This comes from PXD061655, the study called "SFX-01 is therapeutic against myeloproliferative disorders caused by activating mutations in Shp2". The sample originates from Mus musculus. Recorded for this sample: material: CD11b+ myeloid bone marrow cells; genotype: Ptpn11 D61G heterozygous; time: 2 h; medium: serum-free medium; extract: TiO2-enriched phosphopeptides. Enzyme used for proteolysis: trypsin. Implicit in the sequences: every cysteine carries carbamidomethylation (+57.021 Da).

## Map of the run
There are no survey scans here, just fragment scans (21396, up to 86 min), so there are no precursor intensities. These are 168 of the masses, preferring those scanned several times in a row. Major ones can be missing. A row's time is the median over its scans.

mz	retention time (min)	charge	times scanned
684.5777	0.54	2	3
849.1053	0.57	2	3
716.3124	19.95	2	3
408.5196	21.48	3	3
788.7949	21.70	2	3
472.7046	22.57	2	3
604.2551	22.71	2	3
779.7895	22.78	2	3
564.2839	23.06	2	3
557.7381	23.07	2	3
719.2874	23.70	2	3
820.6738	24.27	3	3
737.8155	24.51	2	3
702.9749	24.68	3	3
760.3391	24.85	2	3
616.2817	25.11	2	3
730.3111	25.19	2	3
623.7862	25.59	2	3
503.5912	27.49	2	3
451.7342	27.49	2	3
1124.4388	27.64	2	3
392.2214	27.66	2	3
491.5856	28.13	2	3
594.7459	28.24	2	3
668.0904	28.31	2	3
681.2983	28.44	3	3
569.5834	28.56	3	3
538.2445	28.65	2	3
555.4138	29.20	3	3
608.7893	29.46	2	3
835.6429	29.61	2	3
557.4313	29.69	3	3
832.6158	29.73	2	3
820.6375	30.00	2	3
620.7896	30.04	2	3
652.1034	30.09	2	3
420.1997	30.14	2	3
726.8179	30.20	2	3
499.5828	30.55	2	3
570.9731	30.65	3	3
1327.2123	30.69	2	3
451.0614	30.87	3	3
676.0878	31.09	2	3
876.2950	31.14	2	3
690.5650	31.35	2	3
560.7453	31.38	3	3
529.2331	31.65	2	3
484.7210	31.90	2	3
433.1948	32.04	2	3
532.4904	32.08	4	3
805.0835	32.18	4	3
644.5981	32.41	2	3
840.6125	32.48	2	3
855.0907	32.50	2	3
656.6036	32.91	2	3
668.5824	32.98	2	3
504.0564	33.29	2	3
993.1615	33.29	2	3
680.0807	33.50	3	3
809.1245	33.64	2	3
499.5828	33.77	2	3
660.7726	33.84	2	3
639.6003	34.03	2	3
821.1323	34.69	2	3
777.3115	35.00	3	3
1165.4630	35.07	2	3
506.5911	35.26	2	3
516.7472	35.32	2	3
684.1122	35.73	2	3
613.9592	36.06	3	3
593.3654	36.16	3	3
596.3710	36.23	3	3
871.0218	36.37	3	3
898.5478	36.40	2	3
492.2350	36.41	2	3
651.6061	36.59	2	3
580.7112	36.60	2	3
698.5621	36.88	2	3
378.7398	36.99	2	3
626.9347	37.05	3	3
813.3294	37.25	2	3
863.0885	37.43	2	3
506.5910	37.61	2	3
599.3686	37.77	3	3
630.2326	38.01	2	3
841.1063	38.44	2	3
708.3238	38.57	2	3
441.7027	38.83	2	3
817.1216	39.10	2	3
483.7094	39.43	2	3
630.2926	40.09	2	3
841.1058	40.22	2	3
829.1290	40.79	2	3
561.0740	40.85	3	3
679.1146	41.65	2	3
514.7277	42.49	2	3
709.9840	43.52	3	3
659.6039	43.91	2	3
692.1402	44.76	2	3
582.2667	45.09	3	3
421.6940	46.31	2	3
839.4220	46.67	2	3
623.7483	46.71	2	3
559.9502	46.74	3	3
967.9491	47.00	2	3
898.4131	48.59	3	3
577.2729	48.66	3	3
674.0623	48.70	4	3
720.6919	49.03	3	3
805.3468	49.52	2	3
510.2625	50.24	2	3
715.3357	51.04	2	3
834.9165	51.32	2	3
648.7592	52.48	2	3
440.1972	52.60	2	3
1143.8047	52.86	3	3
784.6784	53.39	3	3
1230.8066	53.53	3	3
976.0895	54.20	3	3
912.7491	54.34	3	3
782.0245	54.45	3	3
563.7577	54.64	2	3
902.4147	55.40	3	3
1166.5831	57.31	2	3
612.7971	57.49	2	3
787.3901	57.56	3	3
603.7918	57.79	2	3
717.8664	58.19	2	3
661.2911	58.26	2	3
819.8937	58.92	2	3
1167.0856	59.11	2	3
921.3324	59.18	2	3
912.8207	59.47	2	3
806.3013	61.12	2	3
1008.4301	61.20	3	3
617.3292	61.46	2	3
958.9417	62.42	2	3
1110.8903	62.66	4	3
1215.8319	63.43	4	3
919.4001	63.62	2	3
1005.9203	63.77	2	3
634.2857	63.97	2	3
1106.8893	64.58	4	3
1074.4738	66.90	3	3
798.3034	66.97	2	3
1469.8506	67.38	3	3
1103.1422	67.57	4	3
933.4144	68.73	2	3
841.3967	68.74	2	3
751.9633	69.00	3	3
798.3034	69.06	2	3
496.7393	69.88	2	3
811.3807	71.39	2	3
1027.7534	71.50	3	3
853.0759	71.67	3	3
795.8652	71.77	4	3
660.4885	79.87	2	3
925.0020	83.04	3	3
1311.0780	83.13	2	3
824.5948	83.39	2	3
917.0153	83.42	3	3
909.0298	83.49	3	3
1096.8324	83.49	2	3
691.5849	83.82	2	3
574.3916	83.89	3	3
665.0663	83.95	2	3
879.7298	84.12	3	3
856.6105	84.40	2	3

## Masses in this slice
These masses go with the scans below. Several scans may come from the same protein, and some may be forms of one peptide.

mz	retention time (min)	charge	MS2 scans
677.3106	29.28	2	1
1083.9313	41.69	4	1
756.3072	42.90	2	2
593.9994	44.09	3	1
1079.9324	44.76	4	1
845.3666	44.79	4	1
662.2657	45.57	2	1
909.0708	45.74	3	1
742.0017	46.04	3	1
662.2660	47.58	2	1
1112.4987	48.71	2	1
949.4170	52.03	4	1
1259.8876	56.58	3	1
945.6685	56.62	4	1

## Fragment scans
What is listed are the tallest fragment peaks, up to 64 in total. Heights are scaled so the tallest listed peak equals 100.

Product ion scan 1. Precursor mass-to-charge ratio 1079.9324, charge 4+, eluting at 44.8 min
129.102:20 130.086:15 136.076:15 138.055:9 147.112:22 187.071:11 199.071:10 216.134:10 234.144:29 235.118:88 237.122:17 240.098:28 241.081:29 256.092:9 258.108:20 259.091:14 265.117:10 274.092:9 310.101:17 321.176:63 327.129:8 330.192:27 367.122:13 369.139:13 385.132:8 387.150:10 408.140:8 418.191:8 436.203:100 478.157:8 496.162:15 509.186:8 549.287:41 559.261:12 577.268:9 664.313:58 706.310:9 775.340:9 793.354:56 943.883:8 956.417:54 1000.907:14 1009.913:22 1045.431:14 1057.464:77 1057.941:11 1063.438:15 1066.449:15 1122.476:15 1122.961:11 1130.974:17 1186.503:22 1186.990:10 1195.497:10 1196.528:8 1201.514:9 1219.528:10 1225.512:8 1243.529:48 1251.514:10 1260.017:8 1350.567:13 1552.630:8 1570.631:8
First choice: HPINDENQDGVMHSDGTGNLEEEQES(+79.97)EGETYEDIDSSK isolated at M+2 0.98
From: FYN-binding protein 1 (Fyb1, O35601)
Fragment assignments:
129.102  y1-H2O
130.086  y1-NH3
136.076  immonium Y
147.112  y1
187.071  internal EG
216.134  y2-H2O
234.144  y2
235.118  b2
237.122  internal TY-CO
240.098  internal EQ-H2O
241.081  internal EE-H2O
258.108  internal EQ
259.091  internal EE
265.117  internal TY
321.176  y3
330.192  b3-H2O
369.139  internal EEQ-H2O
387.150  internal EEQ
408.140  internal YED
418.191  y4-H2O
436.203  y4
509.186  internal TYED
549.287  y5
559.261  b5-H2O
577.268  b5
664.313  y6
706.310  b6
775.340  y7-H2O
793.354  y7
943.883  b18-H2O 2+
956.417  y8
1000.907  b19-H2O 2+
1009.913  b19 2+
1045.431  b9-H2O
1057.464  y9
1057.941  b20-NH3 2+
1063.438  b9
1066.449  b20 2+
1130.974  b21 2+
1186.503  y10
1186.990  b22-NH3 2+
1195.497  b22 2+
1201.514  b11-H2O
1219.528  b11
1225.512  y11-H2O
1243.529  y11
1251.514  b23-NH3 2+
1260.017  b23 2+
1350.567  b12
1570.631  y14-H3PO4

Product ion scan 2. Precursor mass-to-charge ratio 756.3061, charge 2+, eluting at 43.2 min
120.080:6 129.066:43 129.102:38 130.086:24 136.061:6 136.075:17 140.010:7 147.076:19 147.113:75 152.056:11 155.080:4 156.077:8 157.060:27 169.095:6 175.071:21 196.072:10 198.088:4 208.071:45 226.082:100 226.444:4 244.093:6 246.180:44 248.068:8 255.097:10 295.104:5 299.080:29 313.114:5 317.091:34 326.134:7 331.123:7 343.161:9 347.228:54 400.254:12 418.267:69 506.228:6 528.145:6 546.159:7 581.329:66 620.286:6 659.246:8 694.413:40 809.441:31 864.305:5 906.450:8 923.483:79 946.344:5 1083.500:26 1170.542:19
First choice: SSS(+79.97)SCNDLYATVK 0.90
From: Phosphoprotein associated with glycosphingolipid-enriched microdomains 1 (Pag1, Q3U1F9)
Fragment assignments:
129.102  y1-H2O
130.086  y1-NH3
136.075  immonium Y
147.076  a2
147.113  y1
157.060  b2-H2O
175.071  b2
244.093  b3-H3PO4
246.180  y2
248.068  internal SC
331.123  b4-H3PO4
343.161  internal NDL
347.228  y3
400.254  y4-H2O
418.267  y4
506.228  internal NDLY
581.329  y5
620.286  y11-H3PO4 2+
694.413  y6
809.441  y7
906.450  y8-NH3
923.483  y8
1083.500  y9
1170.542  y10

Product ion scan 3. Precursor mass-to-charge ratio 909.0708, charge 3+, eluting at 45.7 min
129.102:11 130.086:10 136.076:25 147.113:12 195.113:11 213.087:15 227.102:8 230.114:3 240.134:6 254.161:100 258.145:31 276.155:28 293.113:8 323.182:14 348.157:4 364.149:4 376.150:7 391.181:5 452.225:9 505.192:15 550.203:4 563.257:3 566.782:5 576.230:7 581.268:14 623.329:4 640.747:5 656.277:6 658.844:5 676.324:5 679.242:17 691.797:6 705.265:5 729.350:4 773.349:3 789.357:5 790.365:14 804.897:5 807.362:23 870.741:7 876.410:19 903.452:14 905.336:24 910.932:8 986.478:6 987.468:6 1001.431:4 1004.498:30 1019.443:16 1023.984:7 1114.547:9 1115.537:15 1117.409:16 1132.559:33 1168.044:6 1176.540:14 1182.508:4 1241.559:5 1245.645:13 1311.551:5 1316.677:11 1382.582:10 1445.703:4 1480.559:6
First choice: RPS(+79.97)EEPEPDYEAIQTLNREDEK 0.99
From: Phosphoprotein associated with glycosphingolipid-enriched microdomains 1 (Pag1, Q3U1F9)
Fragment assignments:
129.102  y1-H2O
130.086  y1-NH3
136.076  immonium Y
147.113  y1
213.087  internal PD
227.102  internal EP
230.114  internal QT
254.161  b2
258.145  y2-H2O
276.155  y2
293.113  internal YE
323.182  b3-H3PO4
364.149  internal YEA
376.150  internal PDY
391.181  y3
452.225  y7 2+
505.192  internal EPDY
550.203  b4
566.782  y9 2+
576.230  internal PDYEA
581.268  b5-H3PO4
623.329  y10 2+
640.747  b10 2+
656.277  b11-H3PO4 2+
658.844  y11 2+
676.324  y5
679.242  b5
691.797  b12-H3PO4 2+
705.265  b11 2+
773.349  y6-NH3
790.365  y6
804.897  y13 2+
807.362  b7-H3PO4
876.410  precursor-H3PO4 3+
903.452  y7
905.336  b7
910.932  y15 2+
986.478  y8-H2O
987.468  y8-NH3
1004.498  y8
1019.443  b9-H3PO4
1023.984  y17 2+
1114.547  y9-H2O
1115.537  y9-NH3
1117.409  b9
1132.559  y9
1176.540  b20-H3PO4 2+
1182.508  b10-H3PO4
1245.645  y10
1311.551  b11-H3PO4
1316.677  y11
1382.582  b12-H3PO4
1445.703  y12
1480.559  b12

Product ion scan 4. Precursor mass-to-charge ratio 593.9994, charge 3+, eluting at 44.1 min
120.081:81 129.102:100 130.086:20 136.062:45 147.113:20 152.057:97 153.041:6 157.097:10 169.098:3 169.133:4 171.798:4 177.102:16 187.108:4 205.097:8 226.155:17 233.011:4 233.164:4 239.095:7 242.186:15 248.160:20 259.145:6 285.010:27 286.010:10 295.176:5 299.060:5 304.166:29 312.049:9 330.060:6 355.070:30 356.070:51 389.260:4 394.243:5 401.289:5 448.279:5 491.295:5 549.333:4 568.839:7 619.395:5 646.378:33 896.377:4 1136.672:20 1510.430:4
First choice: VGFLKPVS(+79.97)PKPTSLTK isolated at M+1 0.99
From: FYN-binding protein 1 (Fyb1, O35601)
Fragment assignments:
120.081  immonium F
129.102  a2
130.086  y1-NH3
147.113  y1
157.097  b2
177.102  internal GF-CO
205.097  internal GF
226.155  internal KP
242.186  internal LK
248.160  y2
304.166  b3
448.279  y4
549.333  y5
568.839  y11-H3PO4 2+
646.378  y6
1136.672  y11-H3PO4

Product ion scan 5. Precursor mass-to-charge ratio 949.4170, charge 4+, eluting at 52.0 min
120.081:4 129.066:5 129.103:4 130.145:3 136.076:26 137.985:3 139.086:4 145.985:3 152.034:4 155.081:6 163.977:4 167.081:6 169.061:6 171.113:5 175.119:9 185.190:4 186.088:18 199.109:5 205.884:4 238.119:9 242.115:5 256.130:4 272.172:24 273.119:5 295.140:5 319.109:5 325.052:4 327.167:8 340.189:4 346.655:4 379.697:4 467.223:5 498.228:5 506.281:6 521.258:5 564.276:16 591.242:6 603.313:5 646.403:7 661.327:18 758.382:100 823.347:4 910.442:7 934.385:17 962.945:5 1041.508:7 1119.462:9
First choice: GQPGSAYDGTGQPSAAYLSM(+15.99)SQGAVANANST(+79.97)PPPYER isolated at M+1 0.30; else GQPGSAYDGTGQPSAAYLSM(+15.99)SQGAVANANS(+79.97)TPPPYER isolated at M+1 0.25; else GQPGSAYDGTGQPS(+79.97)AAYLSM(+15.99)SQGAVANANSTPPPYER isolated at M+1 0.10; else GQPGSAYDGTGQPSAAYLS(+79.97)M(+15.99)SQGAVANANSTPPPYER isolated at M+1 0.10
The site of the modification is ambiguous.
From: RNA-binding protein 14 (Rbm14, Q8C2Q3), if the peptide is right
Fragment assignments, taking the likeliest candidate:
129.066  internal GA
136.076  immonium Y
155.081  internal PG
169.061  b2-NH3
171.113  internal AV
175.119  y1
186.088  b2
238.119  internal PSA-H2O
242.115  internal PGS
256.130  internal PSA
273.119  internal SQG
327.167  internal PSAA
379.697  y6 2+
467.223  y3
498.228  b6
564.276  y4
591.242  internal PGSAYD
603.313  internal PSAAYL
661.327  y5
758.382  y6
934.385  b10
1119.462  b12

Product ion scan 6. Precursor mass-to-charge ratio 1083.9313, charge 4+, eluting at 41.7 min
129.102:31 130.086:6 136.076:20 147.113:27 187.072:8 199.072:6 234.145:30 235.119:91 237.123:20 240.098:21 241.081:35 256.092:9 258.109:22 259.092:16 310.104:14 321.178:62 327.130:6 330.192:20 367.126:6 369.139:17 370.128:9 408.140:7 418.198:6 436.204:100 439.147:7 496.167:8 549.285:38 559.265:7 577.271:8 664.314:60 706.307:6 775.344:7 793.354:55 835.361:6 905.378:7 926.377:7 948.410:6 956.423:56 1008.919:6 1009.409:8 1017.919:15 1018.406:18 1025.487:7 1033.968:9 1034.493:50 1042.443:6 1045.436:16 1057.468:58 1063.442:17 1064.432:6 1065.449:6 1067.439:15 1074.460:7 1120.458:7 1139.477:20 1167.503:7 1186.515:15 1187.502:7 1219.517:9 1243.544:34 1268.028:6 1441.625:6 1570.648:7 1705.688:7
First choice: HPINDENQDGVM(+15.99)HSDGTGNLEEEQES(+79.97)EGETYEDIDSSK isolated at M+2 0.90
From: FYN-binding protein 1 (Fyb1, O35601)
Fragment assignments:
129.102  y1-H2O
130.086  y1-NH3
136.076  immonium Y
147.113  y1
187.072  internal EG
234.145  y2
235.119  b2
240.098  internal EQ-H2O
241.081  internal EE-H2O
258.109  internal EQ
259.092  internal EE
321.178  y3
330.192  b3-H2O
408.140  internal YED
418.198  y4-H2O
436.204  y4
549.285  y5
559.265  b5-H2O
577.271  b5
664.314  y6
706.307  b6
775.344  y7-H2O
793.354  y7
948.410  b8
956.423  y8
1008.919  b19-H2O 2+
1009.409  b19-NH3 2+
1017.919  b19 2+
1045.436  b9-H2O
1057.468  y9
1063.442  b9
1065.449  b20-H2O 2+
1074.460  b20 2+
1120.458  b10
1186.515  y10
1219.517  b11
1243.544  y11
1268.028  b23 2+
1441.625  y13-H3PO4
1570.648  y14-H3PO4
1705.688  b15

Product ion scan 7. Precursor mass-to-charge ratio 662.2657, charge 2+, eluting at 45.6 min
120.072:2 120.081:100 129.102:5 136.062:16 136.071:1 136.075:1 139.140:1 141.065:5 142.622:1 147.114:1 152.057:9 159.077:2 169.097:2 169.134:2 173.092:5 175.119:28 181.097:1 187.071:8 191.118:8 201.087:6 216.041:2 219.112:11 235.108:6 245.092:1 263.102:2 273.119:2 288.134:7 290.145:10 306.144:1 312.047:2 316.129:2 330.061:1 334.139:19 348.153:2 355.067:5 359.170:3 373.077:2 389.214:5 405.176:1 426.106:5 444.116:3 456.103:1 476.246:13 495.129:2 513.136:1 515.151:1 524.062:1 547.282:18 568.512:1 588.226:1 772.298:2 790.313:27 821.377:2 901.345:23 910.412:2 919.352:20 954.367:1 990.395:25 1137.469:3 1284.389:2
First choice: ADFAEY(+79.97)ASVDR 0.99
From: Phosphoprotein associated with glycosphingolipid-enriched microdomains 1 (Pag1, Q3U1F9)
Fragment assignments:
120.081  immonium F
136.075  immonium Y
159.077  a2
173.092  internal AE-CO
175.119  y1
187.071  b2
191.118  internal FA-CO
201.087  internal AE
216.041  immonium Y(ph)
219.112  internal FA
235.108  internal DF-CO
263.102  internal DF
273.119  y2-NH3
290.145  y2
306.144  a3
316.129  b3-H2O
334.139  b3
348.153  internal FAE
355.067  internal EY(+79.97)-H2O
373.077  internal EY(+79.97)
389.214  y3
405.176  b4
426.106  internal AEY(+79.97)-H2O
444.116  internal AEY(+79.97)
476.246  y4
515.151  internal AEY(+79.97)A
547.282  y5
772.298  y6-H2O
790.313  y6
901.345  y7-H2O
919.352  y7
990.395  y8
1137.469  y9

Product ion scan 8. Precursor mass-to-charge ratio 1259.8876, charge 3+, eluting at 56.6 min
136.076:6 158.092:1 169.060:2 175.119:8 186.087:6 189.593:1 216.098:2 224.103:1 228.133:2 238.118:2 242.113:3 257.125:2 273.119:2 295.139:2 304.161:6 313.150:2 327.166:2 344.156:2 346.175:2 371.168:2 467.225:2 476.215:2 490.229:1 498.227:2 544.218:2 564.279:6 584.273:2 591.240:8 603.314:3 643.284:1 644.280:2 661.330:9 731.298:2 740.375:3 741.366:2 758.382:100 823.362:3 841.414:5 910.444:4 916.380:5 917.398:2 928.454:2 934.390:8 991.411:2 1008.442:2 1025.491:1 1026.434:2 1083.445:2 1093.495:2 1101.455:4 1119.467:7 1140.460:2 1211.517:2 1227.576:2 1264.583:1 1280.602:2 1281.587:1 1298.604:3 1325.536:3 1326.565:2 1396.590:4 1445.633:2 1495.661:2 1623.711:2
First choice: GQPGSAYDGTGQPSAAYLSMSQGAVANANST(+79.97)PPPYER 0.85; else GQPGSAYDGTGQPSAAYLSMSQGAVANANS(+79.97)TPPPYER 0.15
The site of the modification is ambiguous.
From: RNA-binding protein 14 (Rbm14, Q8C2Q3)
Fragment assignments, taking the likeliest candidate:
136.076  immonium Y
158.092  a2
169.060  b2-NH3
175.119  y1
186.087  b2
216.098  internal SQ
224.103  internal PGS-H2O
228.133  internal GAV
242.113  internal PGS
257.125  internal QGA
273.119  internal SQG
295.139  internal QPS-H2O
304.161  y2
313.150  internal QPS
327.166  internal PSAA
344.156  internal GTGQ
371.168  internal ANAN
467.225  y3
476.215  internal PGSAY
490.229  internal PSAAY
498.227  b6
564.279  y4
584.273  internal PPPYE
591.240  internal PGSAYD
603.314  internal PSAAYL
643.284  b7-H2O
661.330  y5
740.375  y6-H2O
741.366  y6-NH3
758.382  y6
841.414  y7-H3PO4
916.380  b10-H2O
928.454  y8-H3PO4
934.390  b10
991.411  b11
1026.434  y8
1101.455  b12-H2O
1119.467  b12
1140.460  y9
1211.517  y10
1227.576  y11-H3PO4
1281.587  y24 2+
1298.604  y12-H3PO4
1325.536  y11
1396.590  y12
1445.633  b16
1495.661  y13
1623.711  y15

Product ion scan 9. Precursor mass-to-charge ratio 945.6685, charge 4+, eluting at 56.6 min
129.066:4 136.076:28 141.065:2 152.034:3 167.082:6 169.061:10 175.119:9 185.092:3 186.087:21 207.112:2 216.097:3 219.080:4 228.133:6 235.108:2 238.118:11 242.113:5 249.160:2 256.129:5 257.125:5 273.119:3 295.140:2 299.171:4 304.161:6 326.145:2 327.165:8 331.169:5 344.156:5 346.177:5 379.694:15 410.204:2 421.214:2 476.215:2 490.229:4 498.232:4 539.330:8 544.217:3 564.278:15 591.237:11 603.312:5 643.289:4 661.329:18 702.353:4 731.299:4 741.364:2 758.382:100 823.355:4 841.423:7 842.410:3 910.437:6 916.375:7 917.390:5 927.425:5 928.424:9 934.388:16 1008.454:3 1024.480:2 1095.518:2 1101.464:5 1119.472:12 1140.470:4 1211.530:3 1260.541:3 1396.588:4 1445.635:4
First choice: GQPGSAYDGTGQPSAAYLSMSQGAVANANST(+79.97)PPPYER isolated at M+2 0.85
From: RNA-binding protein 14 (Rbm14, Q8C2Q3)
Fragment assignments:
129.066  internal GA
136.076  immonium Y
167.082  internal PS-H2O
169.061  b2-NH3
175.119  y1
185.092  internal PS
186.087  b2
207.112  internal AY-CO
216.097  internal SQ
219.080  internal SM
228.133  internal GAV
235.108  internal AY
238.118  internal PSA-H2O
242.113  internal PGS
256.129  internal PSA
257.125  internal QGA
273.119  internal SQG
299.171  internal GAVA
304.161  y2
327.165  internal PSAA
331.169  y5 2+
344.156  internal GTGQ
379.694  y6 2+
421.214  y7-H3PO4 2+
476.215  internal PGSAY
490.229  internal PSAAY
498.232  b6
564.278  y4
591.237  internal PGSAYD
603.312  internal PSAAYL
643.289  b7-H2O
661.329  y5
741.364  y6-NH3
758.382  y6
841.423  y7-H3PO4
916.375  b10-H2O
934.388  b10
1101.464  b12-H2O
1119.472  b12
1140.470  y9
1396.588  y12
1445.635  b16

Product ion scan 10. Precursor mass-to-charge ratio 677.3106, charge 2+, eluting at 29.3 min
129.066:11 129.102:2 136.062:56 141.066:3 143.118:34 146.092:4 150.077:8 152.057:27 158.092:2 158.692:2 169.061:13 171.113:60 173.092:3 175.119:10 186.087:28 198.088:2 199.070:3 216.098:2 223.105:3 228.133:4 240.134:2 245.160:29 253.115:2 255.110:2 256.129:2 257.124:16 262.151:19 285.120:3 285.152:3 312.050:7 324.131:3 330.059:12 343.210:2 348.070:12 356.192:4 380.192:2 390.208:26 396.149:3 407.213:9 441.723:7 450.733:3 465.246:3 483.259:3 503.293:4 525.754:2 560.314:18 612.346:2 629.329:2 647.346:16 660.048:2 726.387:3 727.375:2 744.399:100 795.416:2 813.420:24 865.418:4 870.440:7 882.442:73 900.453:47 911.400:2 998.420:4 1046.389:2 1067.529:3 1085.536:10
First choice: VAGQSS(+79.97)PSGIQSR 0.99
From: FYN-binding protein 1 (Fyb1, O35601)
Fragment assignments:
129.066  internal AG
143.118  a2
158.092  y1-NH3
171.113  b2
175.119  y1
186.087  internal GQ
198.088  internal QS-H2O
216.098  internal QS
228.133  b3
257.124  internal AGQ
262.151  y2
356.192  b4
390.208  y3
407.213  y8-H3PO4 2+
450.733  y9-H3PO4 2+
503.293  y4
560.314  y5
629.329  y6-H2O
647.346  y6
726.387  y7-H2O
727.375  y7-NH3
744.399  y7
813.420  y8-H3PO4
900.453  y9-H3PO4
911.400  y8
998.420  y9
1085.536  y11-H3PO4

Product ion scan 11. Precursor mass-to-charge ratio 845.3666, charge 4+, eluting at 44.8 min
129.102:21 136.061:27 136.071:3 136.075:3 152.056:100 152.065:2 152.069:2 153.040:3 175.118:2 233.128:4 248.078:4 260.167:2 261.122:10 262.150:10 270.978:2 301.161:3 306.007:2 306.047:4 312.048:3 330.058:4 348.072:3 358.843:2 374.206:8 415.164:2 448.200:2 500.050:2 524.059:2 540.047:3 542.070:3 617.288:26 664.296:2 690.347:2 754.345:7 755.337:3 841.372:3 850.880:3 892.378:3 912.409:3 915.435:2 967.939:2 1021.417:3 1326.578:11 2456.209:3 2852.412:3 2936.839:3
First choice: GSRPMS(+79.97)MYETGSGQKPYLPMGEASHPEESR isolated at M+2 0.80
From: GIT ArfGAP 2 (Git2, E9PVA6), if the peptide is right
Fragment assignments:
136.075  immonium Y
175.118  y1
262.150  y2
301.161  b3
374.206  internal PYL
415.164  internal PMGE
448.200  y8-NH3 2+
617.288  y5
754.345  y6
841.372  y7
892.378  b8-H3PO4
912.409  y8
1021.417  b9-H3PO4
1326.578  y12

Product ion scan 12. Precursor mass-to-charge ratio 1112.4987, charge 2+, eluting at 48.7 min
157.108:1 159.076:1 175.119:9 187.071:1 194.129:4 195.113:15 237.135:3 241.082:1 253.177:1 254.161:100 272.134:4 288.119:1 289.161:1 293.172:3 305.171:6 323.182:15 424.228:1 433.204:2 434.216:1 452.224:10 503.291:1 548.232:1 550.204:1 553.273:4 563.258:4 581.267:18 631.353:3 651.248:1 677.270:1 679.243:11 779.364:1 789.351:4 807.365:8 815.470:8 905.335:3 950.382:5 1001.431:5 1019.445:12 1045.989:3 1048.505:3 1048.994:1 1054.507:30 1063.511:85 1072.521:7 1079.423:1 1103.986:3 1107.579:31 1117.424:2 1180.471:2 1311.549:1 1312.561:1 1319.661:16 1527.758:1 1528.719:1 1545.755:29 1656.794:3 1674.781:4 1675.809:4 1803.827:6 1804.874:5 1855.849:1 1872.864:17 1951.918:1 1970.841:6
Relative to scan 3, this peptide measures about 501.21 Da lighter. The peaks in common include that scan's b2, b4, b5, b7 and b9. Shifted by that mass: that scan's y5 to 175.119 (y1 here), y6 to 289.161 (y2 here), y8 to 503.291 (y4 here), y9 to 631.353 (y5 here), y11 to 815.470 (y7 here).
First choice: RPS(+79.97)EEPEPDYEAIQTLNR 0.99
From: Phosphoprotein associated with glycosphingolipid-enriched microdomains 1 (Pag1, Q3U1F9)
Fragment assignments:
157.108  y1-H2O
175.119  y1
237.135  b2-NH3
254.161  b2
272.134  y2-NH3
289.161  y2
323.182  b3-H3PO4
452.224  b4-H3PO4
503.291  y4
550.204  b4
581.267  b5-H3PO4
631.353  y5
651.248  a5
679.243  b5
807.365  b7-H3PO4
815.470  y7
905.335  b7
1019.445  b9-H3PO4
1063.511  precursor-H3PO4 2+
1103.986  precursor-NH3 2+
1107.579  y9
1117.424  b9
1311.549  b11-H3PO4
1312.561  b11-H3PO4 isotope
1319.661  y11
1527.758  y13-H2O
1528.719  y13-NH3
1545.755  y13
1656.794  y14-H2O
1674.781  y14
1803.827  y15
1872.864  y16-H3PO4
1951.918  b17-H3PO4
1970.841  y16

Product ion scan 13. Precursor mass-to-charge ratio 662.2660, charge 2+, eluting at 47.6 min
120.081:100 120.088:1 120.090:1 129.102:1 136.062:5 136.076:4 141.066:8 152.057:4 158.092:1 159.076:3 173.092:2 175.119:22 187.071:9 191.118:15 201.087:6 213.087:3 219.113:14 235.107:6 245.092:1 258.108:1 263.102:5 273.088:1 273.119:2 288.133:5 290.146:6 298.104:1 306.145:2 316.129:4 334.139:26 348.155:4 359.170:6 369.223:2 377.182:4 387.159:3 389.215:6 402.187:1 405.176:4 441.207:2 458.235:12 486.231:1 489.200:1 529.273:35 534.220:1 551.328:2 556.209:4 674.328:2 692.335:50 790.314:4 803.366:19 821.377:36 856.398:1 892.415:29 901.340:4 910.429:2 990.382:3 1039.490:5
The same precursor as scan 7, but 2 min later. A modification may sit on another residue here, which would move the fragments between the two sites. Shared peaks include scan 7's b2, b3, b4, y1, y2, y3, y6 and y8.
First choice: ADFAEYAS(+79.97)VDR 0.99
From: Phosphoprotein associated with glycosphingolipid-enriched microdomains 1 (Pag1, Q3U1F9)
Fragment assignments:
120.081  immonium F
136.076  immonium Y
158.092  y1-NH3
159.076  a2
173.092  internal AE-CO
175.119  y1
187.071  b2
191.118  internal FA-CO
201.087  internal AE
219.113  internal FA
235.107  internal YA
263.102  internal DF
273.119  y2-NH3
290.146  y2
306.145  a3
316.129  b3-H2O
334.139  b3
348.155  internal FAE
377.182  a4
389.215  y3
405.176  b4
458.235  y4-H3PO4
529.273  y5-H3PO4
534.220  b5
556.209  y4
692.335  y6-H3PO4
790.314  y6
821.377  y7-H3PO4
892.415  y8-H3PO4
901.340  y7-H2O
990.382  y8
1039.490  y9-H3PO4

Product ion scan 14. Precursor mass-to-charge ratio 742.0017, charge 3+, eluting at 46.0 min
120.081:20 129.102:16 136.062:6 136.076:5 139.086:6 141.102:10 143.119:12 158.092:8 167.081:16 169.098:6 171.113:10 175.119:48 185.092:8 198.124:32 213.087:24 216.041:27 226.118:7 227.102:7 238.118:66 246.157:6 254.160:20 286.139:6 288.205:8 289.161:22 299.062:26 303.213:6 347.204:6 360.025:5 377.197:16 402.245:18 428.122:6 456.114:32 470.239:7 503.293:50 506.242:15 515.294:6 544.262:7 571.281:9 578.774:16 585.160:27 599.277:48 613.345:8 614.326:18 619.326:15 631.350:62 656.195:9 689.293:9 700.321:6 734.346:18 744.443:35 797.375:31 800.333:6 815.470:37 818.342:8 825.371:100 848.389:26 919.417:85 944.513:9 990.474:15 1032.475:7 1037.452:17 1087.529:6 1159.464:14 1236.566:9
The same neutral mass as scan 12, in a different charge state, but 3 min earlier. A modification may sit on another residue here, which would move the fragments between the two sites. Recurring here: scan 12's b2, y1, y2, y4, y5 and y7.
First choice: RPSEEPEPDY(+79.97)EAIQTLNR 0.99
From: Phosphoprotein associated with glycosphingolipid-enriched microdomains 1 (Pag1, Q3U1F9)
Fragment assignments:
136.076  immonium Y
158.092  y1-NH3
167.081  internal PS-H2O
175.119  y1
185.092  internal PS
213.087  internal PD
216.041  immonium Y(ph)
227.102  internal EP
254.160  b2
289.161  y2
402.245  y3
456.114  internal PDY(+79.97)
470.239  b4
503.293  y4
571.281  a5
585.160  internal EPDY(+79.97)
599.277  b5
613.345  y5-H2O
614.326  y5-NH3
631.350  y5
656.195  internal PDY(+79.97)EA
700.321  y11 2+
744.443  y6
797.375  a7
815.470  y7
825.371  b7
944.513  y8
1037.452  b9

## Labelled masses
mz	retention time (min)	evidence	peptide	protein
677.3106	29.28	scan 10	VAGQSS(+79.97)PSGIQSR	Fyb1
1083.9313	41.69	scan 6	HPINDENQDGVM(+15.99)HSDGTGNLEEEQES(+79.97)EGETYEDIDSSK isolated at M+2	Fyb1
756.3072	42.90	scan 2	SSS(+79.97)SCNDLYATVK	Pag1
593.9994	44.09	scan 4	VGFLKPVS(+79.97)PKPTSLTK isolated at M+1	Fyb1
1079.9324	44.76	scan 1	HPINDENQDGVMHSDGTGNLEEEQES(+79.97)EGETYEDIDSSK isolated at M+2	Fyb1
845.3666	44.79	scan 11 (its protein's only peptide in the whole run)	GSRPMS(+79.97)MYETGSGQKPYLPMGEASHPEESR isolated at M+2 (uncertain)	Git2, if the peptide is right (rests on one peptide)
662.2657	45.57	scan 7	ADFAEY(+79.97)ASVDR	Pag1
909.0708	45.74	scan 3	RPS(+79.97)EEPEPDYEAIQTLNREDEK	Pag1
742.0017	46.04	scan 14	RPSEEPEPDY(+79.97)EAIQTLNR	Pag1
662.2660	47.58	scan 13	ADFAEYAS(+79.97)VDR	Pag1
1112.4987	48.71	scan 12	RPS(+79.97)EEPEPDYEAIQTLNR	Pag1
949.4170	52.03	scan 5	GQPGSAYDGTGQPSAAYLSM(+15.99)SQGAVANANST(+79.97)PPPYER isolated at M+1 (only a guess)	Rbm14, if the peptide is right
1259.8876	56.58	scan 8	GQPGSAYDGTGQPSAAYLSMSQGAVANANST(+79.97)PPPYER (site uncertain)	Rbm14
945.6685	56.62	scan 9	GQPGSAYDGTGQPSAAYLSMSQGAVANANST(+79.97)PPPYER isolated at M+2	Rbm14

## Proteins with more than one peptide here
- Scans 1, 4, 6 and 10: 3 peptides of FYN-binding protein 1 (Fyb1, O35601). These scans cover residues 23-35, 107-122 and 420-457 of its 819 residues.
- Scans 2, 3, 7, 12, 13 and 14: 4 peptides of Phosphoprotein associated with glycosphingolipid-enriched microdomains 1 (Pag1, Q3U1F9). These scans cover residues 219-229, 348-360 and 377-398 of its 429 residues.